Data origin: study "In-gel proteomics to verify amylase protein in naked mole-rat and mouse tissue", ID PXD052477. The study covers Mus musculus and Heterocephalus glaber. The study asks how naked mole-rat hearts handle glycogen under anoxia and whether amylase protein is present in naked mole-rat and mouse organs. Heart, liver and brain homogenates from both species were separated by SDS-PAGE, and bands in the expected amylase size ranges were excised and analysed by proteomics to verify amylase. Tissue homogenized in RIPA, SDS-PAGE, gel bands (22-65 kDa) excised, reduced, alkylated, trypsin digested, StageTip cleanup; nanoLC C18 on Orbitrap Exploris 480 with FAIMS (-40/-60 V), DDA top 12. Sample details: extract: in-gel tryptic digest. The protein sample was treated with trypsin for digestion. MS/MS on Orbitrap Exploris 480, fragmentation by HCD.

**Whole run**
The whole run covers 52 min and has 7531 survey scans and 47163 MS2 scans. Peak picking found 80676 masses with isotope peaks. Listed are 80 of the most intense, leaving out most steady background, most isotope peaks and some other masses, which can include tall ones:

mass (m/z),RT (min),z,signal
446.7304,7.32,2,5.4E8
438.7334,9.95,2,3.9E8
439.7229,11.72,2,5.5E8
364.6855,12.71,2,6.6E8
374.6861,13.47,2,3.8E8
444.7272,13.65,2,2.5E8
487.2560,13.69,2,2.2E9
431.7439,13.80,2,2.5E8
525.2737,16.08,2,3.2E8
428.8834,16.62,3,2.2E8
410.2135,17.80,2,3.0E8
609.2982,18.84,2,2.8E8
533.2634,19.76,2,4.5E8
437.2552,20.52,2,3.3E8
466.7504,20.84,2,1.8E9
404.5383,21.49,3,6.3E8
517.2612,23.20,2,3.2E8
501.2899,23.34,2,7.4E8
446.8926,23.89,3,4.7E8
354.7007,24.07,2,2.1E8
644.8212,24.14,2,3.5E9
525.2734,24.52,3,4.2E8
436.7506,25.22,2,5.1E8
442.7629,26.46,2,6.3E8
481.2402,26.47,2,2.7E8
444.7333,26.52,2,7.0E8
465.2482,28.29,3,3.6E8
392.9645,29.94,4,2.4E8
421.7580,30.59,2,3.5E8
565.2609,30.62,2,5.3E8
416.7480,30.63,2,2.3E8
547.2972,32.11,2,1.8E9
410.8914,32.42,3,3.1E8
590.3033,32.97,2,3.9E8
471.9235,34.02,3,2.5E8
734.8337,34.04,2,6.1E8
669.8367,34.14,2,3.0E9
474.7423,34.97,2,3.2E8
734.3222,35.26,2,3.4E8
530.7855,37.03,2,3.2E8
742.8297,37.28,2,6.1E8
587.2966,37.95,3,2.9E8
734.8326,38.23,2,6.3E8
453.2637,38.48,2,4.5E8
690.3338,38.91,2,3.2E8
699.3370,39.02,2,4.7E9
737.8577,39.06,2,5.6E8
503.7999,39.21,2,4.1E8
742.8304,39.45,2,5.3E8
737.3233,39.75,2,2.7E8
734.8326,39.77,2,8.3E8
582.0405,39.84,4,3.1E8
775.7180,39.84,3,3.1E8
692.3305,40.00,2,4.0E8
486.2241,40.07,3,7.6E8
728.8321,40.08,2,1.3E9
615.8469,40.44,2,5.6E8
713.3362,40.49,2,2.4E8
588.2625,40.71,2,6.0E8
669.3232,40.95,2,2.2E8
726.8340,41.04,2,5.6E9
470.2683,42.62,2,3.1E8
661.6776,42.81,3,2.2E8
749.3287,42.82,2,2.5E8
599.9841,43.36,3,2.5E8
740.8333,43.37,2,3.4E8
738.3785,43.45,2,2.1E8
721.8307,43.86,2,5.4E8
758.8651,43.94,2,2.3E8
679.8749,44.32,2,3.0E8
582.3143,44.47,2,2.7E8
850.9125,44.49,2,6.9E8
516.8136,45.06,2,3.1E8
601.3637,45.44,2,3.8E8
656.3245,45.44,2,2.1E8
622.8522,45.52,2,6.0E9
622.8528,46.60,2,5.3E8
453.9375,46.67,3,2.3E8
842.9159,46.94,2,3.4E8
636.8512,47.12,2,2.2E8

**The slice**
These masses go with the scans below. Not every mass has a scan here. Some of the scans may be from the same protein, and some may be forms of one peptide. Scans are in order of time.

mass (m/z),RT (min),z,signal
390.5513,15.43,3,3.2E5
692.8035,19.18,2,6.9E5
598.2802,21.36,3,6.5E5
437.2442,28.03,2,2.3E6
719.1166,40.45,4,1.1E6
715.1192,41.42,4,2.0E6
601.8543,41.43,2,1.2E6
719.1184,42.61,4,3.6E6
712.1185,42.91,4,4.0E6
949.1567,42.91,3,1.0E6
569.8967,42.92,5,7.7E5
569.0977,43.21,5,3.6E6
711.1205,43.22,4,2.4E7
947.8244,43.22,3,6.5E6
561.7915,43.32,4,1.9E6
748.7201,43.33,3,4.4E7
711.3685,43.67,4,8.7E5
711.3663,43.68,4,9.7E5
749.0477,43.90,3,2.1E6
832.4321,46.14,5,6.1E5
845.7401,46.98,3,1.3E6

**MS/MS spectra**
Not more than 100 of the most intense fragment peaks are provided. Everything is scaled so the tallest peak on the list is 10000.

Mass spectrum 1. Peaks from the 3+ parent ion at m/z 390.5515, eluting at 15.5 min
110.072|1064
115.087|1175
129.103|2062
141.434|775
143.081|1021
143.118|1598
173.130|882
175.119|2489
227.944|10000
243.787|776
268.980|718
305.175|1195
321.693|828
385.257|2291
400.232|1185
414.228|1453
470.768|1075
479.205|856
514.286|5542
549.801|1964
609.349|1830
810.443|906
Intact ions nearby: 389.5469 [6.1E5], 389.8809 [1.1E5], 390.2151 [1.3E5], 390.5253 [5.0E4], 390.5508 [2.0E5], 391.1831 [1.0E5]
Best hit: AASLAAREPQR (99%)
Ions assigned: a2 at 115.09; b2 at 143.08; y1 at 175.12; y3 at 400.23; b5 at 414.23; y8++ at 470.77; y9++ at 514.29; y10++ at 549.80

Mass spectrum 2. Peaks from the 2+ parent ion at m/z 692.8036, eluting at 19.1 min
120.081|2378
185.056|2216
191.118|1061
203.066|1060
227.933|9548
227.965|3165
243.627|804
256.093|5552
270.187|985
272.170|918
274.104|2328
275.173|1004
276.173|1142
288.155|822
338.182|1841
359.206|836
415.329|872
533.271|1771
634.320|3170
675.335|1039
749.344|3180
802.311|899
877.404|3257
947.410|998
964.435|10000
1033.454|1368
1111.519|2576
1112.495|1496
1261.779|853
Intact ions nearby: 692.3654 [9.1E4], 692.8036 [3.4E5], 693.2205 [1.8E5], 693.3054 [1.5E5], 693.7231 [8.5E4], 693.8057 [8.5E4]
Best hit: DSAFSQDTSSSPR (99%)
Ions assigned: Imm-F at 120.08; b2-H2O at 185.06; b2 at 203.07; b3-H2O at 256.09; y2 at 272.17; b3 at 274.10; y3 at 359.21; y5 at 533.27; y6 at 634.32; y7 at 749.34; y8 at 877.40; y9-NH3 at 947.41; y9 at 964.44; y10 at 1111.52

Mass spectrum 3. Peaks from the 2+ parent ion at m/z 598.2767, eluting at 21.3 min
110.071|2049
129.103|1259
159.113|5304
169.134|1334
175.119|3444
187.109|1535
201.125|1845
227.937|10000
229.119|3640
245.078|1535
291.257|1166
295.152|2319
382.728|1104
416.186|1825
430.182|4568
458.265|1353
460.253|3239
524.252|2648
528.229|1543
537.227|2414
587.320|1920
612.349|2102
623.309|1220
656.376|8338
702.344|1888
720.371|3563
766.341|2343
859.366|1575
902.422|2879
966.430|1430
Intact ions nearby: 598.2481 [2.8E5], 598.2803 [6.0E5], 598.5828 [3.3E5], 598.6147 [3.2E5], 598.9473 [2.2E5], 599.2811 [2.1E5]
Best hit: none found

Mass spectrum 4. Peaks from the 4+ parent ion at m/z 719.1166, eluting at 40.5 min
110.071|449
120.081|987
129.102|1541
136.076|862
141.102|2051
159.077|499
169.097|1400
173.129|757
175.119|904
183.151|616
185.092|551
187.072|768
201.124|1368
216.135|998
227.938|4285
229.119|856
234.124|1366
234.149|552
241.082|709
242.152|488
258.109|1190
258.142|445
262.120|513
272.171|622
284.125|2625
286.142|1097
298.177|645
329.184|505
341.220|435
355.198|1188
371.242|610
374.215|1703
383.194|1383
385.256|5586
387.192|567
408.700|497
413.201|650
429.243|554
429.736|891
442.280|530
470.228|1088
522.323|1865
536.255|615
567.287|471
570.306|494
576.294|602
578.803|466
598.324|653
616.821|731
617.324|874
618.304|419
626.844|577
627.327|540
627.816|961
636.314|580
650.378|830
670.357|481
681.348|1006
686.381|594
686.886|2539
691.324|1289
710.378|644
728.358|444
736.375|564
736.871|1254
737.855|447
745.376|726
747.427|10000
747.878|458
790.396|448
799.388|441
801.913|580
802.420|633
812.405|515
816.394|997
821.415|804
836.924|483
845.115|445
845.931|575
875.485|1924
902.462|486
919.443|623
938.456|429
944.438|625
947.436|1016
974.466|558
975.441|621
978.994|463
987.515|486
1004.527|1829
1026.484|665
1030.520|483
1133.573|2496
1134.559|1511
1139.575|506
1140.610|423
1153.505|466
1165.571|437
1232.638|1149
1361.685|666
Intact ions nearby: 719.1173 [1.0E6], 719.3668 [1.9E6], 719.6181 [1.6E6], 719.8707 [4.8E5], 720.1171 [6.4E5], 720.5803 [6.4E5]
Best hit: PADVSKW(+31.99)TGPLSLQEVEEQPQHPLR (90%)
Ions assigned: Imm-H at 110.07; a2 at 141.10; TG internal at 159.08; b2 at 169.10; LS-CO internal at 173.13; y1 at 175.12; AD internal at 187.07; LS internal at 201.12; SK internal at 216.14; EV internal at 229.12; LQ internal at 242.15; QE internal at 258.11; b3 at 284.13; ADV internal at 286.14; PLS internal at 298.18; SLQ internal at 329.18; a4 at 355.20; y6++ at 374.22; b4 at 383.19; y3 at 385.26; b7++ at 408.70; y7-NH3++ at 429.74; b5 at 470.23; y4 at 522.32; b10++ at 536.26; y9++ at 567.29; b6 at 598.32; y10++ at 616.82; y10++ iso1 at 617.32; b12-NH3++ at 627.82; b12++ at 636.31; y5 at 650.38; y11++ at 681.35; y12-H2O++ at 736.38; y12-NH3++ at 736.87; y12++ at 745.38; y6 at 747.43; b14-H2O++ at 747.88; y13++ at 801.91; y13++ iso1 at 802.42; b15-H2O++ at 812.41; b7 at 816.39; b15++ at 821.42; y14-NH3++ at 836.92; y7 at 875.49; y23+++ at 902.46; b9 at 974.47; y17++ at 978.99; y8-NH3 at 987.52; y8 at 1004.53; y9 at 1133.57; y10 at 1232.64; y11 at 1361.69

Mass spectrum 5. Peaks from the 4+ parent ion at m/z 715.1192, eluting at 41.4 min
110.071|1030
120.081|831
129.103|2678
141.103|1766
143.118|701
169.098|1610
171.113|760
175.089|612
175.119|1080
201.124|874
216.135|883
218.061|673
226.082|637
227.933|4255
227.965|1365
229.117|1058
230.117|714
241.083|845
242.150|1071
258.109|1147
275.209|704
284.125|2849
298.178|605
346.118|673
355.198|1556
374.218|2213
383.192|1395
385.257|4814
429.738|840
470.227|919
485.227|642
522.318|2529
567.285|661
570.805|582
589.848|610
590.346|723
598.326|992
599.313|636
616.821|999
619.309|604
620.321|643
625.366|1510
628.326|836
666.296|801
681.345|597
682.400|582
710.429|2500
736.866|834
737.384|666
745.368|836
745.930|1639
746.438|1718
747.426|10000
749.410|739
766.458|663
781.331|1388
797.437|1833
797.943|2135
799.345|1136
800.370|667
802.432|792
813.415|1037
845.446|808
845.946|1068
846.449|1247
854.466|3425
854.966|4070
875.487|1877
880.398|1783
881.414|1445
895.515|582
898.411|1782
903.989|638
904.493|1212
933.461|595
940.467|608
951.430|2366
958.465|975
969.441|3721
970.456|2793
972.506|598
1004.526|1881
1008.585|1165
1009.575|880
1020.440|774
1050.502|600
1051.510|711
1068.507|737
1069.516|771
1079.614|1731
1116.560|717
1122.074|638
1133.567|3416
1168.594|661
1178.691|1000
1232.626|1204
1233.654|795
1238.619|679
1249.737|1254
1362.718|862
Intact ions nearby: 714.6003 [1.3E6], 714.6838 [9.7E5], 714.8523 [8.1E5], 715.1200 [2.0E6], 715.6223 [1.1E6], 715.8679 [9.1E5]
Against scan 4, this peptide measures about 15.99 Da lighter. Recurring here: scan 4's y7, y8, y9, y9++, y10, y10++, y11++ and y12++. Shifted by that mass, divided by the ion's charge: that scan's b9 to 958.47, b12++ to 628.33, b15++ to 813.42.
Best hit: PADVSKW(+15.99)TGPLSLQEVEEQPQHPLR (70%)
Ions assigned: Imm-H at 110.07; a2 at 141.10; b2 at 169.10; y1 at 175.12; b3 at 284.13; PLS internal at 298.18; a4 at 355.20; y6++ at 374.22; b4 at 383.19; y3 at 385.26; y7-NH3++ at 429.74; b5 at 470.23; y4 at 522.32; y9++ at 567.29; b6 at 598.33; y10++ at 616.82; b12-H2O++ at 619.31; b12++ at 628.33; y11++ at 681.35; y12-NH3++ at 736.87; y12++ at 745.37; y6 at 747.43; b15++ at 813.42; y14++ at 845.45; y14++ iso1 at 845.95; y14++ iso2 at 846.45; y7 at 875.49; b9-H2O at 940.47; b9 at 958.47; y8 at 1004.53; y9-NH3 at 1116.56; y19-NH3++ at 1122.07; y9 at 1133.57; b11 at 1168.59; y10 at 1232.63; b12-NH3 at 1238.62

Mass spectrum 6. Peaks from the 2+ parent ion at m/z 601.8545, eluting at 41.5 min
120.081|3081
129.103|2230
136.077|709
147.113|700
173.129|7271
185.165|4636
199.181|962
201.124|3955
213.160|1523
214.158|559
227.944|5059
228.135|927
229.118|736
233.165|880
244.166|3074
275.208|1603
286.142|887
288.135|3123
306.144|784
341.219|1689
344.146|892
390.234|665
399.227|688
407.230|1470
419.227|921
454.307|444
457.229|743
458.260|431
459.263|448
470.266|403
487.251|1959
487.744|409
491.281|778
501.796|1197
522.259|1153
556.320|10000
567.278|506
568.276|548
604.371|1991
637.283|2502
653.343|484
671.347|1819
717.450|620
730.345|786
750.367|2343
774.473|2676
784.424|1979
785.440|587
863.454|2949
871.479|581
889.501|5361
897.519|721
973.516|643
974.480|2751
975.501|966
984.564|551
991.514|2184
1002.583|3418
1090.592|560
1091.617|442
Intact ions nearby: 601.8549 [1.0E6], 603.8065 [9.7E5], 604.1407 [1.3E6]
Best hit: none found

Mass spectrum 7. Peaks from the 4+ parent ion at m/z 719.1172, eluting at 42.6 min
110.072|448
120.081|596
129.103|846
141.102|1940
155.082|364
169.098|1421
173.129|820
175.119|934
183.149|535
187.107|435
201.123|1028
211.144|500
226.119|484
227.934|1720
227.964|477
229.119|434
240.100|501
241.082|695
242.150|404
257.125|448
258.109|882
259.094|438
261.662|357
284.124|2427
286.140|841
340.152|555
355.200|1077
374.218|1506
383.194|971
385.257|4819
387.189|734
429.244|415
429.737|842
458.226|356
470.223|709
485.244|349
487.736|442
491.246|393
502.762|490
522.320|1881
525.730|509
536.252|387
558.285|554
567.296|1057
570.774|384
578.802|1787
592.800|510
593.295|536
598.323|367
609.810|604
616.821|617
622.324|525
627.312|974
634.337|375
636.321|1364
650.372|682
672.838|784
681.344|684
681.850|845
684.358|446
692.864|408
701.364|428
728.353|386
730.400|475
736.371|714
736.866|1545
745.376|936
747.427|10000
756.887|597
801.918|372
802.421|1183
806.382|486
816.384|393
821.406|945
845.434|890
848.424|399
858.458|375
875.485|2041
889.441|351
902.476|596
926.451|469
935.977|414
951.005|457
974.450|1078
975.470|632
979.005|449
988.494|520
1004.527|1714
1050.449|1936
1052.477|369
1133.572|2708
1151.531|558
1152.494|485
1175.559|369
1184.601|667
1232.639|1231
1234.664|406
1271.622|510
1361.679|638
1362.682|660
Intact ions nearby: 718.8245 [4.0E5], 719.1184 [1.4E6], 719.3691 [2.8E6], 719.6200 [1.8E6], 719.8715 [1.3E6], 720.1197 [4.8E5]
Same precursor as scan 4, but 2 min later. Shared peaks include scan 4's y9++, y10, y10++, y11, y11++, y12++, y13++ and y17++.
Best hit: PADVSKW(+31.99)TGPLSLQEVEEQPQHPLR (90%)
Ions assigned: Imm-H at 110.07; a2 at 141.10; GP internal at 155.08; b2 at 169.10; LS-CO internal at 173.13; y1 at 175.12; PL-CO internal at 183.15; VS internal at 187.11; LS internal at 201.12; PL internal at 211.14; QP internal at 226.12; EV internal at 229.12; QE-H2O internal at 240.10; EE-H2O internal at 241.08; LQ internal at 242.15; QE internal at 258.11; EE internal at 259.09; y4++ at 261.66; b3 at 284.12; ADV internal at 286.14; a4 at 355.20; y6++ at 374.22; b4 at 383.19; y3 at 385.26; y7-NH3++ at 429.74; SLQE internal at 458.23; b5 at 470.22; b9++ at 487.74; y8++ at 502.76; y4 at 522.32; b10++ at 536.25; y9-H2O++ at 558.29; y9++ at 567.30; b11++ at 592.80; b6 at 598.32; y10++ at 616.82; b12-H2O++ at 627.31; b12++ at 636.32; y5 at 650.37; y11-NH3++ at 672.84; y11++ at 681.34; y11++ iso1 at 681.85; b13-NH3++ at 684.36; b13++ at 692.86; y6-NH3 at 730.40; y12-H2O++ at 736.37; y12-NH3++ at 736.87; y12++ at 745.38; y6 at 747.43; b14++ at 756.89; y13++ at 801.92; b7 at 816.38; b15++ at 821.41; y14++ at 845.43; y7-NH3 at 858.46; y7 at 875.49; b17-H2O++ at 926.45; b9 at 974.45; y17++ at 979.01; y8 at 1004.53; y9 at 1133.57; b11 at 1184.60; y10 at 1232.64; b12 at 1271.62; y11 at 1361.68; y11 iso1 at 1362.68

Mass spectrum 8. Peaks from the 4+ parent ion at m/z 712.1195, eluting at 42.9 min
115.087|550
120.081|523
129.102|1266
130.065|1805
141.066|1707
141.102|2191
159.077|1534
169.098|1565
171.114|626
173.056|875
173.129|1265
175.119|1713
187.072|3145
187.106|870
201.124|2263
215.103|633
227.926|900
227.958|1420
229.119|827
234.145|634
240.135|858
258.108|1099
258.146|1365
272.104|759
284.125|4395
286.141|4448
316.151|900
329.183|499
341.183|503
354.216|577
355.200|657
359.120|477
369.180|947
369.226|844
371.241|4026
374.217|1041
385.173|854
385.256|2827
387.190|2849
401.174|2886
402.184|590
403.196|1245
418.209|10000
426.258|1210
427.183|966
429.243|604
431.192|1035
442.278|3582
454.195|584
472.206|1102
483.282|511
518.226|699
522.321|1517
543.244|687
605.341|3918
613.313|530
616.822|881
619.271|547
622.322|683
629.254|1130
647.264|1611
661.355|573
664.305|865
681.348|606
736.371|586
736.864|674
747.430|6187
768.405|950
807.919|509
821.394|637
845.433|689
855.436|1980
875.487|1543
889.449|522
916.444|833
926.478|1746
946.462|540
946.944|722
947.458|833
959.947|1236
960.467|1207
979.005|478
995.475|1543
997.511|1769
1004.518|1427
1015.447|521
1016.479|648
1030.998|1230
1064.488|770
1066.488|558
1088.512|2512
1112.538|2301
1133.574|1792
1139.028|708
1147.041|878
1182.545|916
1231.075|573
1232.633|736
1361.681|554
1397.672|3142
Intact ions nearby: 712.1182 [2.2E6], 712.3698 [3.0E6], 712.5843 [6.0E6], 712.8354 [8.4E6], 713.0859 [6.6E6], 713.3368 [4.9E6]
Against scan 4, the neutral mass is about 27.99 Da lighter. Shared peaks include scan 4's y7, y8, y9, y10, y10++, y11, y11++ and y17++. Shifted by that mass, divided by the ion's charge: that scan's b9 to 946.46, b12++ to 622.32.
Best hit: PADVSKW(+3.99)TGPLSLQEVEEQPQHPLR (65%)
Ions assigned: a2 at 141.10; b2 at 169.10; y1 at 175.12; b3 at 284.13; ADV internal at 286.14; SLQ internal at 329.18; GPLS internal at 355.20; y6++ at 374.22; y3 at 385.26; y4 at 522.32; b12-H2O++ at 613.31; y10++ at 616.82; b12++ at 622.32; y11++ at 681.35; y12-H2O++ at 736.37; y12-NH3++ at 736.86; y6 at 747.43; y14++ at 845.43; y7 at 875.49; b8 at 889.45; b9 at 946.46; y17++ at 979.01; y8 at 1004.52; y9 at 1133.57; y10 at 1232.63; y11 at 1361.68

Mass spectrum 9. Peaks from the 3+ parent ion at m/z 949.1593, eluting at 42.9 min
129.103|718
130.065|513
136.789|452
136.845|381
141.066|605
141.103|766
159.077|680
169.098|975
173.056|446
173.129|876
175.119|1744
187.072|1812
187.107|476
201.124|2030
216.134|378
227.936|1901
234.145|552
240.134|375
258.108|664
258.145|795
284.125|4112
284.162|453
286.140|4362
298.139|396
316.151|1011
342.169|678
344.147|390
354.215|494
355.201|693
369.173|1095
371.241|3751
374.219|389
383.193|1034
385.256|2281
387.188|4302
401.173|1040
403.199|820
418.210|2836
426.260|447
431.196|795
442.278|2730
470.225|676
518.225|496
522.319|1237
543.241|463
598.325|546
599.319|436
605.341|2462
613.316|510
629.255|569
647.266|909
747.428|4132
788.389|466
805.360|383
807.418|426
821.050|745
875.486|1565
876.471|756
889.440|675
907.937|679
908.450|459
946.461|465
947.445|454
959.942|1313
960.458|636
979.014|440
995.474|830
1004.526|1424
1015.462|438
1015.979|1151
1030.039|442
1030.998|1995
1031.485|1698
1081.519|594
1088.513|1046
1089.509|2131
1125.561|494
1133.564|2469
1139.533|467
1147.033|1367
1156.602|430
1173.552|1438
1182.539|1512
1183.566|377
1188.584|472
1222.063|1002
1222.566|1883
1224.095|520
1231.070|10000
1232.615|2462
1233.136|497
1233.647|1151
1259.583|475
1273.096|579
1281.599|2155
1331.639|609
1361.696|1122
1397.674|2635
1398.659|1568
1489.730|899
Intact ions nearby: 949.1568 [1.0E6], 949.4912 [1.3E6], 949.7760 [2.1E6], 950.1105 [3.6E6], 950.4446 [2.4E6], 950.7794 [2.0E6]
Relative to scan 4, the neutral mass is about 27.98 Da lighter. Recurring here: that scan's y4, y6, y6++, y7, y8, y9, y11 and y17++. Shifted by that mass, divided by the ion's charge: scan 4's b15++ to 807.42.
Best hit: PADVSKW(+3.99)TGPLSLQEVEEQPQHPLR (90%)
Ions assigned: a2 at 141.10; b2 at 169.10; y1 at 175.12; b3 at 284.13; ADV internal at 286.14; a4 at 355.20; y6++ at 374.22; b4 at 383.19; y3 at 385.26; b5 at 470.23; y4 at 522.32; b6 at 598.33; b12-H2O++ at 613.32; y6 at 747.43; b7 at 788.39; b15++ at 807.42; y7 at 875.49; b8 at 889.44; b9 at 946.46; y17++ at 979.01; y8 at 1004.53; y9 at 1133.56; b11 at 1156.60; y11 at 1361.70; y12 at 1489.73

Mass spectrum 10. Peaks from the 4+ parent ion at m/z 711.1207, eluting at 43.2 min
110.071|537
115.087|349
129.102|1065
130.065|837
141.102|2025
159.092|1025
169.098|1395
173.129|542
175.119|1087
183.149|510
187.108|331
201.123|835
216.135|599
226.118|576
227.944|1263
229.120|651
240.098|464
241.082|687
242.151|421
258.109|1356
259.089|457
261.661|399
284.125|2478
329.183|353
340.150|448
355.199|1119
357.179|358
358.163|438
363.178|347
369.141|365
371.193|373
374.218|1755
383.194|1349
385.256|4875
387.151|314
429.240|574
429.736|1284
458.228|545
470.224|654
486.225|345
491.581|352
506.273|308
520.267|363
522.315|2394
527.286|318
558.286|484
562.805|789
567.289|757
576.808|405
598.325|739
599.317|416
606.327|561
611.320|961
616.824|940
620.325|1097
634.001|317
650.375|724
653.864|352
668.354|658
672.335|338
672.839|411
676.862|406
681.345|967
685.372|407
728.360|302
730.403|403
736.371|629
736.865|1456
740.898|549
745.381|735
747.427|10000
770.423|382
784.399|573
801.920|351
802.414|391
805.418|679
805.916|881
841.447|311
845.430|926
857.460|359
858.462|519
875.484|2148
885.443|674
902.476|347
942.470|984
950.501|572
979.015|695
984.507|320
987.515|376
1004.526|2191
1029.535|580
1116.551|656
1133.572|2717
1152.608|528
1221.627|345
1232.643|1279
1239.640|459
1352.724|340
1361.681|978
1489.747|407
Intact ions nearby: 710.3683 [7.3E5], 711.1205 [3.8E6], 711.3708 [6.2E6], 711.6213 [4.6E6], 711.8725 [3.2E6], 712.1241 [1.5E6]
Relative to scan 9, the neutral mass is about 4.00 Da lighter. Shared peaks include that scan's y6, y6++, y7, y8, y9, y11, y12 and y17++. Shifted by that mass, divided by the ion's charge: scan 9's b7 to 784.40, b8 to 885.44, b9 to 942.47, b11 to 1152.61, b15++ to 805.42.
Best hit: PADVSKWTGPLSLQEVEEQPQHPLR (99%)
Ions assigned: Imm-H at 110.07; a2 at 141.10; Imm-W at 159.09; b2 at 169.10; LS-CO internal at 173.13; y1 at 175.12; VS internal at 187.11; LS internal at 201.12; SK internal at 216.14; QP internal at 226.12; EV internal at 229.12; QE-H2O internal at 240.10; LQ internal at 242.15; QE internal at 258.11; y4++ at 261.66; b3 at 284.13; SLQ internal at 329.18; EVE-H2O internal at 340.15; a4 at 355.20; QEV internal at 357.18; EVE internal at 358.16; PQH internal at 363.18; EEQ-H2O internal at 369.14; LQE internal at 371.19; y6++ at 374.22; b4 at 383.19; y3 at 385.26; EEQ internal at 387.15; y7-NH3++ at 429.74; SLQE internal at 458.23; b5 at 470.22; b10++ at 520.27; y4 at 522.32; y9-H2O++ at 558.29; y9++ at 567.29; b11++ at 576.81; b6 at 598.33; b12-H2O++ at 611.32; y10++ at 616.82; b12++ at 620.33; y16+++ at 634.00; y5 at 650.38; b13-NH3++ at 668.35; y11-H2O++ at 672.34; y11-NH3++ at 672.84; b13++ at 676.86; y11++ at 681.35; y6-NH3 at 730.40; y12-H2O++ at 736.37; y12-NH3++ at 736.87; b14++ at 740.90; y12++ at 745.38; y6 at 747.43; b7 at 784.40; y13++ at 801.92; b15++ at 805.42; b15++ iso1 at 805.92; y14++ at 845.43; y7-NH3 at 858.46; y7 at 875.48; b8 at 885.44; b9 at 942.47; y16++ at 950.50; y17++ at 979.02; y8-NH3 at 987.52; y8 at 1004.53; y18++ at 1029.54; y9-NH3 at 1116.55; y9 at 1133.57; b11 at 1152.61; b12-H2O at 1221.63; y10 at 1232.64; b12 at 1239.64; b13 at 1352.72; y11 at 1361.68; y12 at 1489.75

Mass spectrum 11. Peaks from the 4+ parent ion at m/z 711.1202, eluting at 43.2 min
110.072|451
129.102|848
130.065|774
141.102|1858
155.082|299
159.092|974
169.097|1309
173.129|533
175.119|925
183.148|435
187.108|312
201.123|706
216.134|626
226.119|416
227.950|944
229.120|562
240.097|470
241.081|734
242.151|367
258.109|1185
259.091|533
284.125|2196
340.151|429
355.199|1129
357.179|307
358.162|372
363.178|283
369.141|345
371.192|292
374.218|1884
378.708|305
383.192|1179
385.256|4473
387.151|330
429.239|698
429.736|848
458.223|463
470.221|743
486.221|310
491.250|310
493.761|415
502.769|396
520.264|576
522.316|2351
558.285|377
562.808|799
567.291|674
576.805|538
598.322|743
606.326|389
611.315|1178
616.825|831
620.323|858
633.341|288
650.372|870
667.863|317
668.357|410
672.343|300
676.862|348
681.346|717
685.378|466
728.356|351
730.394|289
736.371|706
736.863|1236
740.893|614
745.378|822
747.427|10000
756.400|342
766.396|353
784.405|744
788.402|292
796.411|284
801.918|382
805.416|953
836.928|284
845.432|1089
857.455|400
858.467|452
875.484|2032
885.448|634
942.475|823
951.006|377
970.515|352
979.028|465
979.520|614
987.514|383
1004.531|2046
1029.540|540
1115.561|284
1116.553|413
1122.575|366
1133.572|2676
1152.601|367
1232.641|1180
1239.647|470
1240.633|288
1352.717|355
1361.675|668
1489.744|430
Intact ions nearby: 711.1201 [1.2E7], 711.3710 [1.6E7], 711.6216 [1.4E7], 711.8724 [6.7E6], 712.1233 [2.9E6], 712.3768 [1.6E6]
Same precursor as scan 10 and at about the same time. Shared peaks include that scan's y10++, y11, y11++, y12, y12++, y13++, y14++ and y18++.
Best hit: PADVSKWTGPLSLQEVEEQPQHPLR (99%)
Ions assigned: Imm-H at 110.07; a2 at 141.10; GP internal at 155.08; Imm-W at 159.09; b2 at 169.10; LS-CO internal at 173.13; y1 at 175.12; VS internal at 187.11; LS internal at 201.12; SK internal at 216.13; QP internal at 226.12; EV internal at 229.12; QE-H2O internal at 240.10; EE-H2O internal at 241.08; LQ internal at 242.15; QE internal at 258.11; EE internal at 259.09; b3 at 284.13; EVE-H2O internal at 340.15; a4 at 355.20; QEV internal at 357.18; EVE internal at 358.16; PQH internal at 363.18; EEQ-H2O internal at 369.14; LQE internal at 371.19; y6++ at 374.22; b4 at 383.19; y3 at 385.26; EEQ internal at 387.15; y7-NH3++ at 429.74; SLQE internal at 458.22; b5 at 470.22; QEVE internal at 486.22; y8-H2O++ at 493.76; y8++ at 502.77; b10++ at 520.26; y4 at 522.32; y9-H2O++ at 558.29; y9++ at 567.29; b11++ at 576.81; b6 at 598.32; b12-H2O++ at 611.32; y10++ at 616.83; b12++ at 620.32; y5-NH3 at 633.34; y5 at 650.37; b13-H2O++ at 667.86; b13-NH3++ at 668.36; y11-H2O++ at 672.34; b13++ at 676.86; y11++ at 681.35; y6-NH3 at 730.39; y12-H2O++ at 736.37; y12-NH3++ at 736.86; b14++ at 740.89; y12++ at 745.38; y6 at 747.43; b7-H2O at 766.40; b7 at 784.41; b15-H2O++ at 796.41; y13++ at 801.92; b15++ at 805.42; y14-NH3++ at 836.93; y14++ at 845.43; a8 at 857.46; y7-NH3 at 858.47; y7 at 875.48; b8 at 885.45; b9 at 942.48; y8-NH3 at 987.51; y8 at 1004.53; y18++ at 1029.54; y9-H2O at 1115.56; y9-NH3 at 1116.55; y19++ at 1122.58; y9 at 1133.57; b11 at 1152.60; y10 at 1232.64; b12 at 1239.65; b13 at 1352.72; y11 at 1361.68; y12 at 1489.74

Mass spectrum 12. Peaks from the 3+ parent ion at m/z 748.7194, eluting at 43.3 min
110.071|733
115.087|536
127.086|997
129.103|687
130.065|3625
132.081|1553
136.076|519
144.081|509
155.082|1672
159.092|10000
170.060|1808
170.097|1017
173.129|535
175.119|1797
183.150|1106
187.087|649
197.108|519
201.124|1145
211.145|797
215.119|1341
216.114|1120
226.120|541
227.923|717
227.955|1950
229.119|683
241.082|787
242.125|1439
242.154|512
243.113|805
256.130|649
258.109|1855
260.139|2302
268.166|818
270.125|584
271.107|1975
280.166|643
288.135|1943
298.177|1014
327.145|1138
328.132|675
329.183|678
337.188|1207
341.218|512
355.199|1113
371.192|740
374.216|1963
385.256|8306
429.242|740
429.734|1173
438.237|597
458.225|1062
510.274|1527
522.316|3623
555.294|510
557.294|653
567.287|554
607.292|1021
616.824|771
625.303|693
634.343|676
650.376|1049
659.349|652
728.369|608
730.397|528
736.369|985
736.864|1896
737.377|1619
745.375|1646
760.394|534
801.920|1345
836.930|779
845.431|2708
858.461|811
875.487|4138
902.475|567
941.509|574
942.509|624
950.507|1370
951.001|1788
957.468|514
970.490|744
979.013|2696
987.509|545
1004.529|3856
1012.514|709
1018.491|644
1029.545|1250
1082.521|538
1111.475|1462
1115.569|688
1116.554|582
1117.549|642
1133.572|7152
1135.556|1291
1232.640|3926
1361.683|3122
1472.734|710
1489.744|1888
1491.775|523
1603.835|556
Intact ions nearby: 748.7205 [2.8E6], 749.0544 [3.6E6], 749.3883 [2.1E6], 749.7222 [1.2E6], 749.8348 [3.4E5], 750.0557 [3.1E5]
Against scan 11, this peptide measures about 597.32 Da lighter. The peaks in common include that scan's y10, y10++, y11, y12, y12++, y13++, y14++ and y18++. Shifted by that mass: scan 11's b8 to 288.14 (b2 here), b11 to 555.29 (b5 here).
Best hit: WTGPLSLQEVEEQPQHPLR (99%)
Ions assigned: Imm-H at 110.07; GP-CO internal at 127.09; GP internal at 155.08; Imm-W at 159.09; LS-CO internal at 173.13; y1 at 175.12; PL-CO internal at 183.15; LS internal at 201.12; PL internal at 211.15; QP internal at 226.12; EV internal at 229.12; TGP internal at 256.13; QE internal at 258.11; a2 at 260.14; GPL internal at 268.17; b2-H2O at 270.13; PLS-H2O internal at 280.17; b2 at 288.14; PLS internal at 298.18; b3-H2O at 327.15; SLQ internal at 329.18; GPLS internal at 355.20; LQE internal at 371.19; y6++ at 374.22; y3 at 385.26; y7-NH3++ at 429.73; SLQE internal at 458.23; y4 at 522.32; b5 at 555.29; y9++ at 567.29; y10++ at 616.82; y5 at 650.38; y6-NH3 at 730.40; y12-H2O++ at 736.37; y12-NH3++ at 736.86; y12++ at 745.38; y13++ at 801.92; y14++ at 845.43; y7-NH3 at 858.46; y7 at 875.49; y16++ at 950.51; y16++ iso1 at 951.00; y17-NH3++ at 970.49; y17++ at 979.01; y8-NH3 at 987.51; y8 at 1004.53; b9 at 1012.51; y18++ at 1029.55; y9-H2O at 1115.57; y9-NH3 at 1116.55; y9-NH3 iso1 at 1117.55; y9 at 1133.57; y10 at 1232.64; y11 at 1361.68; y12 at 1489.74

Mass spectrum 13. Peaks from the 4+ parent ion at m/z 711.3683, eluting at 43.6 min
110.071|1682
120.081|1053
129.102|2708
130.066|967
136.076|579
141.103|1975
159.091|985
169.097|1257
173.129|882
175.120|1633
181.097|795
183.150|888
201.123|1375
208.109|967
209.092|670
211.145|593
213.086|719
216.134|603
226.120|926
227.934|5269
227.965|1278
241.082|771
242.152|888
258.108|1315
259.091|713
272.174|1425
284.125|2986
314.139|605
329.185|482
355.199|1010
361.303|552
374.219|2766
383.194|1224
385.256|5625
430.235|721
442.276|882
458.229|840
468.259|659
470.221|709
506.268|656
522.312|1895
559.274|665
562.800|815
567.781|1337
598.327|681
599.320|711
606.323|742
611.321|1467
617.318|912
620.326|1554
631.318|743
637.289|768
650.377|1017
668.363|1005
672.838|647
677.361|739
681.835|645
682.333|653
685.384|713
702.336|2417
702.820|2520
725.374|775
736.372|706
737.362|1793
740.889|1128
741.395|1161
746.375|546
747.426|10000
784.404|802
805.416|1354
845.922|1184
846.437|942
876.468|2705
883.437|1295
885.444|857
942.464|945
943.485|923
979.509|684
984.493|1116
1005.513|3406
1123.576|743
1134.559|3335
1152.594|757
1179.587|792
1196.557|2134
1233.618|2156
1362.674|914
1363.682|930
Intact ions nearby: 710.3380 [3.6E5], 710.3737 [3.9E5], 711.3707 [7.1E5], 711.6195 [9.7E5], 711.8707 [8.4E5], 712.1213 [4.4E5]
Relative to scan 10, the neutral mass is about 0.99 Da heavier. The peaks in common include that scan's b14++, b15++, y1, y3, y4, y5, y6 and y6++. Shifted by that mass, divided by the ion's charge: that scan's y7 to 876.47, y8 to 1005.51, y9 to 1134.56, y9++ to 567.78, y10 to 1233.62.
Best hit: PADVSKWTGPLSLQEVEEQ(+0.98)PQHPLR (99%)
Ions assigned: Imm-H at 110.07; a2 at 141.10; Imm-W at 159.09; b2 at 169.10; LS-CO internal at 173.13; y1 at 175.12; PL-CO internal at 183.15; LS internal at 201.12; PL internal at 211.15; SK internal at 216.13; PQ internal at 226.12; EE-H2O internal at 241.08; LQ internal at 242.15; QE internal at 258.11; EE internal at 259.09; b3 at 284.13; SLQ internal at 329.19; a4 at 355.20; y6++ at 374.22; b4 at 383.19; y3 at 385.26; SLQE internal at 458.23; b5 at 470.22; y4 at 522.31; y9-NH3++ at 559.27; y9++ at 567.78; b6 at 598.33; b12-H2O++ at 611.32; y10++ at 617.32; b12++ at 620.33; y5 at 650.38; b13-NH3++ at 668.36; y11-H2O++ at 672.84; y11++ at 681.84; y11++ iso1 at 682.33; y12-NH3++ at 737.36; b14++ at 740.89; b14++ iso1 at 741.40; y6 at 747.43; b7 at 784.40; b15++ at 805.42; y14++ at 845.92; b16-NH3++ at 846.44; y7 at 876.47; b8 at 885.44; b9 at 942.46; y17++ at 979.51; y8 at 1005.51; y9 at 1134.56; b11 at 1152.59; y10 at 1233.62; y11 at 1362.67; y11 iso1 at 1363.68

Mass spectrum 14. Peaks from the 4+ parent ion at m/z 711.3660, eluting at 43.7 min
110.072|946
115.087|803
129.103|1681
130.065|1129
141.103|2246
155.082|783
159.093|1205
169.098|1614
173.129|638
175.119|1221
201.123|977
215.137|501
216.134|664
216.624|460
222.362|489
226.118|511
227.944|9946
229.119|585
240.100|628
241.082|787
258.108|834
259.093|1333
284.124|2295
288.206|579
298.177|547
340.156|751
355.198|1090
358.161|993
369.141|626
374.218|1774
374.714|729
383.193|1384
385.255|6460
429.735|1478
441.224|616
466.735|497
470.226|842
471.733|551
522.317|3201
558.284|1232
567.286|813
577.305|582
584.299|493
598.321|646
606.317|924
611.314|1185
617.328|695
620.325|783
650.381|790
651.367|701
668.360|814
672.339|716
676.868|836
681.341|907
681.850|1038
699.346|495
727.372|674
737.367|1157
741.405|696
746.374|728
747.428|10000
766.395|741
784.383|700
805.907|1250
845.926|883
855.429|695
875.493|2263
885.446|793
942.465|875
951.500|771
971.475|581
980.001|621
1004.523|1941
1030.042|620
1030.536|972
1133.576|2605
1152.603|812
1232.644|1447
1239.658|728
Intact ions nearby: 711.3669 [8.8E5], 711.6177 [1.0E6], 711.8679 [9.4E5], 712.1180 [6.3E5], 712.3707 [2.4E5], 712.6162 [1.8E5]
Same precursor as scan 13 and at about the same time. A modification may sit on another residue here, which would move the fragments between the two sites. Shared peaks include that scan's b12++, y1, y3, y4, y5, y6, y6++ and y14++.
Best hit: PADVSKWTGPLSLQ(+0.98)EVEEQPQHPLR (95%)
Ions assigned: Imm-H at 110.07; a2 at 141.10; GP internal at 155.08; Imm-W at 159.09; b2 at 169.10; LS-CO internal at 173.13; y1 at 175.12; LS internal at 201.12; SK internal at 216.13; QP internal at 226.12; EV internal at 229.12; EQ-H2O internal at 240.10; Q(+0.98)E-H2O internal at 241.08; EQ internal at 258.11; Q(+0.98)E internal at 259.09; b3 at 284.12; y2 at 288.21; PLS internal at 298.18; a4 at 355.20; Q(+0.98)EV internal at 358.16; y6++ at 374.22; b4 at 383.19; y3 at 385.26; y7-NH3++ at 429.74; b5 at 470.23; b9++ at 471.73; y4 at 522.32; y9-H2O++ at 558.28; y9++ at 567.29; b6 at 598.32; b12-H2O++ at 611.31; b12++ at 620.33; y5 at 650.38; b13-NH3++ at 668.36; y11-H2O++ at 672.34; b13++ at 676.87; y11++ at 681.34; y6 at 747.43; b7-H2O at 766.40; b15++ at 805.91; y14++ at 845.93; b16++ at 855.43; y7 at 875.49; b8 at 885.45; b9 at 942.47; y8 at 1004.52; y18++ at 1030.04; y18++ iso1 at 1030.54; y9 at 1133.58; b11 at 1152.60; y10 at 1232.64; b12 at 1239.66

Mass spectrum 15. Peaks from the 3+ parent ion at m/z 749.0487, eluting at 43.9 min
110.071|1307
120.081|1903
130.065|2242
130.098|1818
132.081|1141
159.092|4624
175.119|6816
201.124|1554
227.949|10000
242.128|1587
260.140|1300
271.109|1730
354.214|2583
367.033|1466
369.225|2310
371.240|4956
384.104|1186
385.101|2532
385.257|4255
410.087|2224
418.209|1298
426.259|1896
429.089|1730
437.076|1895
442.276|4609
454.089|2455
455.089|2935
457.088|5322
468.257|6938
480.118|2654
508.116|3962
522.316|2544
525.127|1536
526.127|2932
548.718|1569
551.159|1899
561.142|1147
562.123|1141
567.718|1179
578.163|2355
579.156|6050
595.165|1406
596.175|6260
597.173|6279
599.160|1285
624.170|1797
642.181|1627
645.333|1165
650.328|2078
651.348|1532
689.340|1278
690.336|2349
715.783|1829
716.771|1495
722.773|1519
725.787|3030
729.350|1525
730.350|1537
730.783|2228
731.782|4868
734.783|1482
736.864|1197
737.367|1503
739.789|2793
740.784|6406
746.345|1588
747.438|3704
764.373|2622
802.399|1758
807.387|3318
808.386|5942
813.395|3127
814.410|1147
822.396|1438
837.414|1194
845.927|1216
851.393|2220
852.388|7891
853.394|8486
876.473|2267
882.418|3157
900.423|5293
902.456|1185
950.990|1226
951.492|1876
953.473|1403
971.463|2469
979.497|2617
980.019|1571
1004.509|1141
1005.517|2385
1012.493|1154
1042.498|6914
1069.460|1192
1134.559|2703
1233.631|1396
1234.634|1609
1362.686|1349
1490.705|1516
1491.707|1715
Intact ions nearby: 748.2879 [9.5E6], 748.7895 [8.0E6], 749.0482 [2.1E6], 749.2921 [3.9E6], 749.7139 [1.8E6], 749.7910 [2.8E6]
Relative to scan 12, the neutral mass is about 0.99 Da heavier. Recurring here: scan 12's b9, y1, y3 and y4. Moved by the same mass: that scan's y7 to 876.47, y8 to 1005.52, y9 to 1134.56, y10 to 1233.63, y11 to 1362.69.
Best hit: WTGPLSLQEVEEQ(+0.98)PQHPLR (90%) or WTGPLSLQEVEEQPQ(+0.98)HPLR (5%)
Ions assigned (first sequence): Imm-H at 110.07; Imm-W at 159.09; y1 at 175.12; a2 at 260.14; y3 at 385.26; y4 at 522.32; y12-H2O++ at 736.86; y12-H2O++ iso1 at 737.37; y6 at 747.44; y13++ at 802.40; y14-NH3++ at 837.41; y14++ at 845.93; y7 at 876.47; y15++ at 902.46; y16++ at 950.99; y16++ iso1 at 951.49; y17++ at 979.50; y8 at 1005.52; b9 at 1012.49; y9 at 1134.56; y10 at 1233.63; y10 iso1 at 1234.63; y11 at 1362.69; y12 at 1490.71; y12 iso1 at 1491.71

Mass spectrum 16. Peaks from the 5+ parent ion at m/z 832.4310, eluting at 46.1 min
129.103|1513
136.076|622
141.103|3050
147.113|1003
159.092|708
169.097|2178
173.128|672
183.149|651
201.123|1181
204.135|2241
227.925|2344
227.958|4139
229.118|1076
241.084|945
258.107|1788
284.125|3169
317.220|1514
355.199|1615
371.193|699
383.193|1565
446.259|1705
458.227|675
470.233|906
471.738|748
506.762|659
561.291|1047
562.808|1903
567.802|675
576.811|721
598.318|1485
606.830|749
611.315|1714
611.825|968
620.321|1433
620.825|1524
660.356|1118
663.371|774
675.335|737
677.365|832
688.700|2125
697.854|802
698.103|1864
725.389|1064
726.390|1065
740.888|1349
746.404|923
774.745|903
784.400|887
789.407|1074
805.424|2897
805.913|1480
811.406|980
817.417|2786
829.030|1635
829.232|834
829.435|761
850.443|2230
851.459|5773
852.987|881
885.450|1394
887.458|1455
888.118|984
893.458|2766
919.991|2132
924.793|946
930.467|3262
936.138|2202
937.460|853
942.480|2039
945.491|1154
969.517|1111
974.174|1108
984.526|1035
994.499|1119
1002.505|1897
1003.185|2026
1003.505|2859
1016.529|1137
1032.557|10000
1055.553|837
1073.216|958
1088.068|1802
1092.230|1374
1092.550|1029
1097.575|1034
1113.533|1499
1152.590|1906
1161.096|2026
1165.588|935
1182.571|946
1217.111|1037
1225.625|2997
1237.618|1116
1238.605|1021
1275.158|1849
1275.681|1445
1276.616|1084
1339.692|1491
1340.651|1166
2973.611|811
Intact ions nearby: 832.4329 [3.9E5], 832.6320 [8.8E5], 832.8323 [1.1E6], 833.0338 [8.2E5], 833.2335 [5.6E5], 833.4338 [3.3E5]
Compared with scan 10, this peptide measures about 1316.66 Da heavier. Recurring here: that scan's b7, b8, b9, b11, b11++, b12++, b14++ and b15++. Shifted by that mass, divided by the ion's charge: that scan's y4++ to 919.99 (y17++ here), y6++ to 1032.56 (y19++ here), y9++ to 1225.63 (y22++ here), y10++ to 1275.16 (y23++ here), y11++ to 1339.69 (y24++ here).
Best hit: PADVSKWTGPLSLQEVEEQPQHPLRVAYGGVEVDELGK (99%)
Ions assigned: y1-H2O at 129.10; Imm-Y at 136.08; a2 at 141.10; y1 at 147.11; Imm-W at 159.09; b2 at 169.10; LS-CO internal at 173.13; LS internal at 201.12; y2 at 204.14; EV internal at 229.12; QE internal at 258.11; b3 at 284.13; y3 at 317.22; a4 at 355.20; LQE internal at 371.19; b4 at 383.19; y4 at 446.26; SLQE internal at 458.23; b5 at 470.23; b9++ at 471.74; y5 at 561.29; b11-H2O++ at 567.80; b11++ at 576.81; b6 at 598.32; b12-H2O++ at 611.32; b12++ at 620.32; b12++ iso1 at 620.83; y6 at 660.36; y19+++ at 688.70; b14++ at 740.89; y14++ at 746.40; b7 at 784.40; y7 at 789.41; b15++ at 805.42; y22+++ at 817.42; precursor-NH3^5 at 829.03; precursor-NH3^5 iso1 at 829.23; precursor-NH3^5 iso2 at 829.44; y23+++ at 850.44; y16++ at 851.46; b8 at 885.45; y24+++ at 893.46; y17++ at 919.99; y25+++ at 936.14; b9 at 942.48; y9 at 945.49; y10 at 1002.51; y19++ at 1032.56; y20-NH3++ at 1088.07; b11 at 1152.59; y21++ at 1161.10; y11 at 1165.59; y22-NH3++ at 1217.11; y22++ at 1225.63; y23++ at 1275.16; y24++ at 1339.69

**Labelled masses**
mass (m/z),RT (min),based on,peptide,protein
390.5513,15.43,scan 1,AASLAAREPQR,CUNH2orf72
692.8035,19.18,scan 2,DSAFSQDTSSSPR,CUNH2orf72
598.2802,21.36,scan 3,no label,-
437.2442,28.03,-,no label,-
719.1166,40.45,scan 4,PADVSKW(+31.99)TGPLSLQEVEEQPQHPLR,PEBP1
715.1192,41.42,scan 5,PADVSKW(+15.99)TGPLSLQEVEEQPQHPLR (uncertain),"PEBP1, if the peptide is right"
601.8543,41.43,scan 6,no label,-
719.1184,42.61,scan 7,PADVSKW(+31.99)TGPLSLQEVEEQPQHPLR,PEBP1
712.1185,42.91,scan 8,PADVSKW(+3.99)TGPLSLQEVEEQPQHPLR (uncertain),"PEBP1, if the peptide is right"
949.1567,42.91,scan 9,PADVSKW(+3.99)TGPLSLQEVEEQPQHPLR,PEBP1
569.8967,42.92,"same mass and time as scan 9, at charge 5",PADVSKW(+3.99)TGPLSLQEVEEQPQHPLR,PEBP1
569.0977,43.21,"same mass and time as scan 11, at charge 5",PADVSKWTGPLSLQEVEEQPQHPLR,PEBP1
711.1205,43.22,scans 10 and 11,PADVSKWTGPLSLQEVEEQPQHPLR,PEBP1
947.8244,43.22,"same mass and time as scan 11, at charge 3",PADVSKWTGPLSLQEVEEQPQHPLR,PEBP1
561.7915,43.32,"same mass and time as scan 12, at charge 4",WTGPLSLQEVEEQPQHPLR,PEBP1
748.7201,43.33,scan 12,WTGPLSLQEVEEQPQHPLR,PEBP1
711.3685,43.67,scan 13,PADVSKWTGPLSLQEVEEQ(+0.98)PQHPLR,PEBP1
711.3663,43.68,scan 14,PADVSKWTGPLSLQ(+0.98)EVEEQPQHPLR,PEBP1
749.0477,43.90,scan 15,WTGPLSLQEVEEQ(+0.98)PQHPLR (site uncertain),PEBP1
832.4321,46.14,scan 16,PADVSKWTGPLSLQEVEEQPQHPLRVAYGGVEVDELGK,PEBP1
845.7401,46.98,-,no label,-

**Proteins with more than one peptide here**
- Scans 1 and 2: 2 peptides of Uncharacterized protein C2orf72 homolog isoform X1 (CUNH2orf72, A0AAX6Q8H6, Heterocephalus glaber). These scans cover residues 139-149 and 266-278 of its 323 residues.
- Scans 4, 7, 9, 10, 11, 12, 13, 14, 15 and 16: 3 peptides of Phosphatidylethanolamine-binding protein 1 (PEBP1, A0A0P6IWS9, Heterocephalus glaber). These scans cover residues 2-39 of its 187 residues. Scans 5 and 8 may belong here too.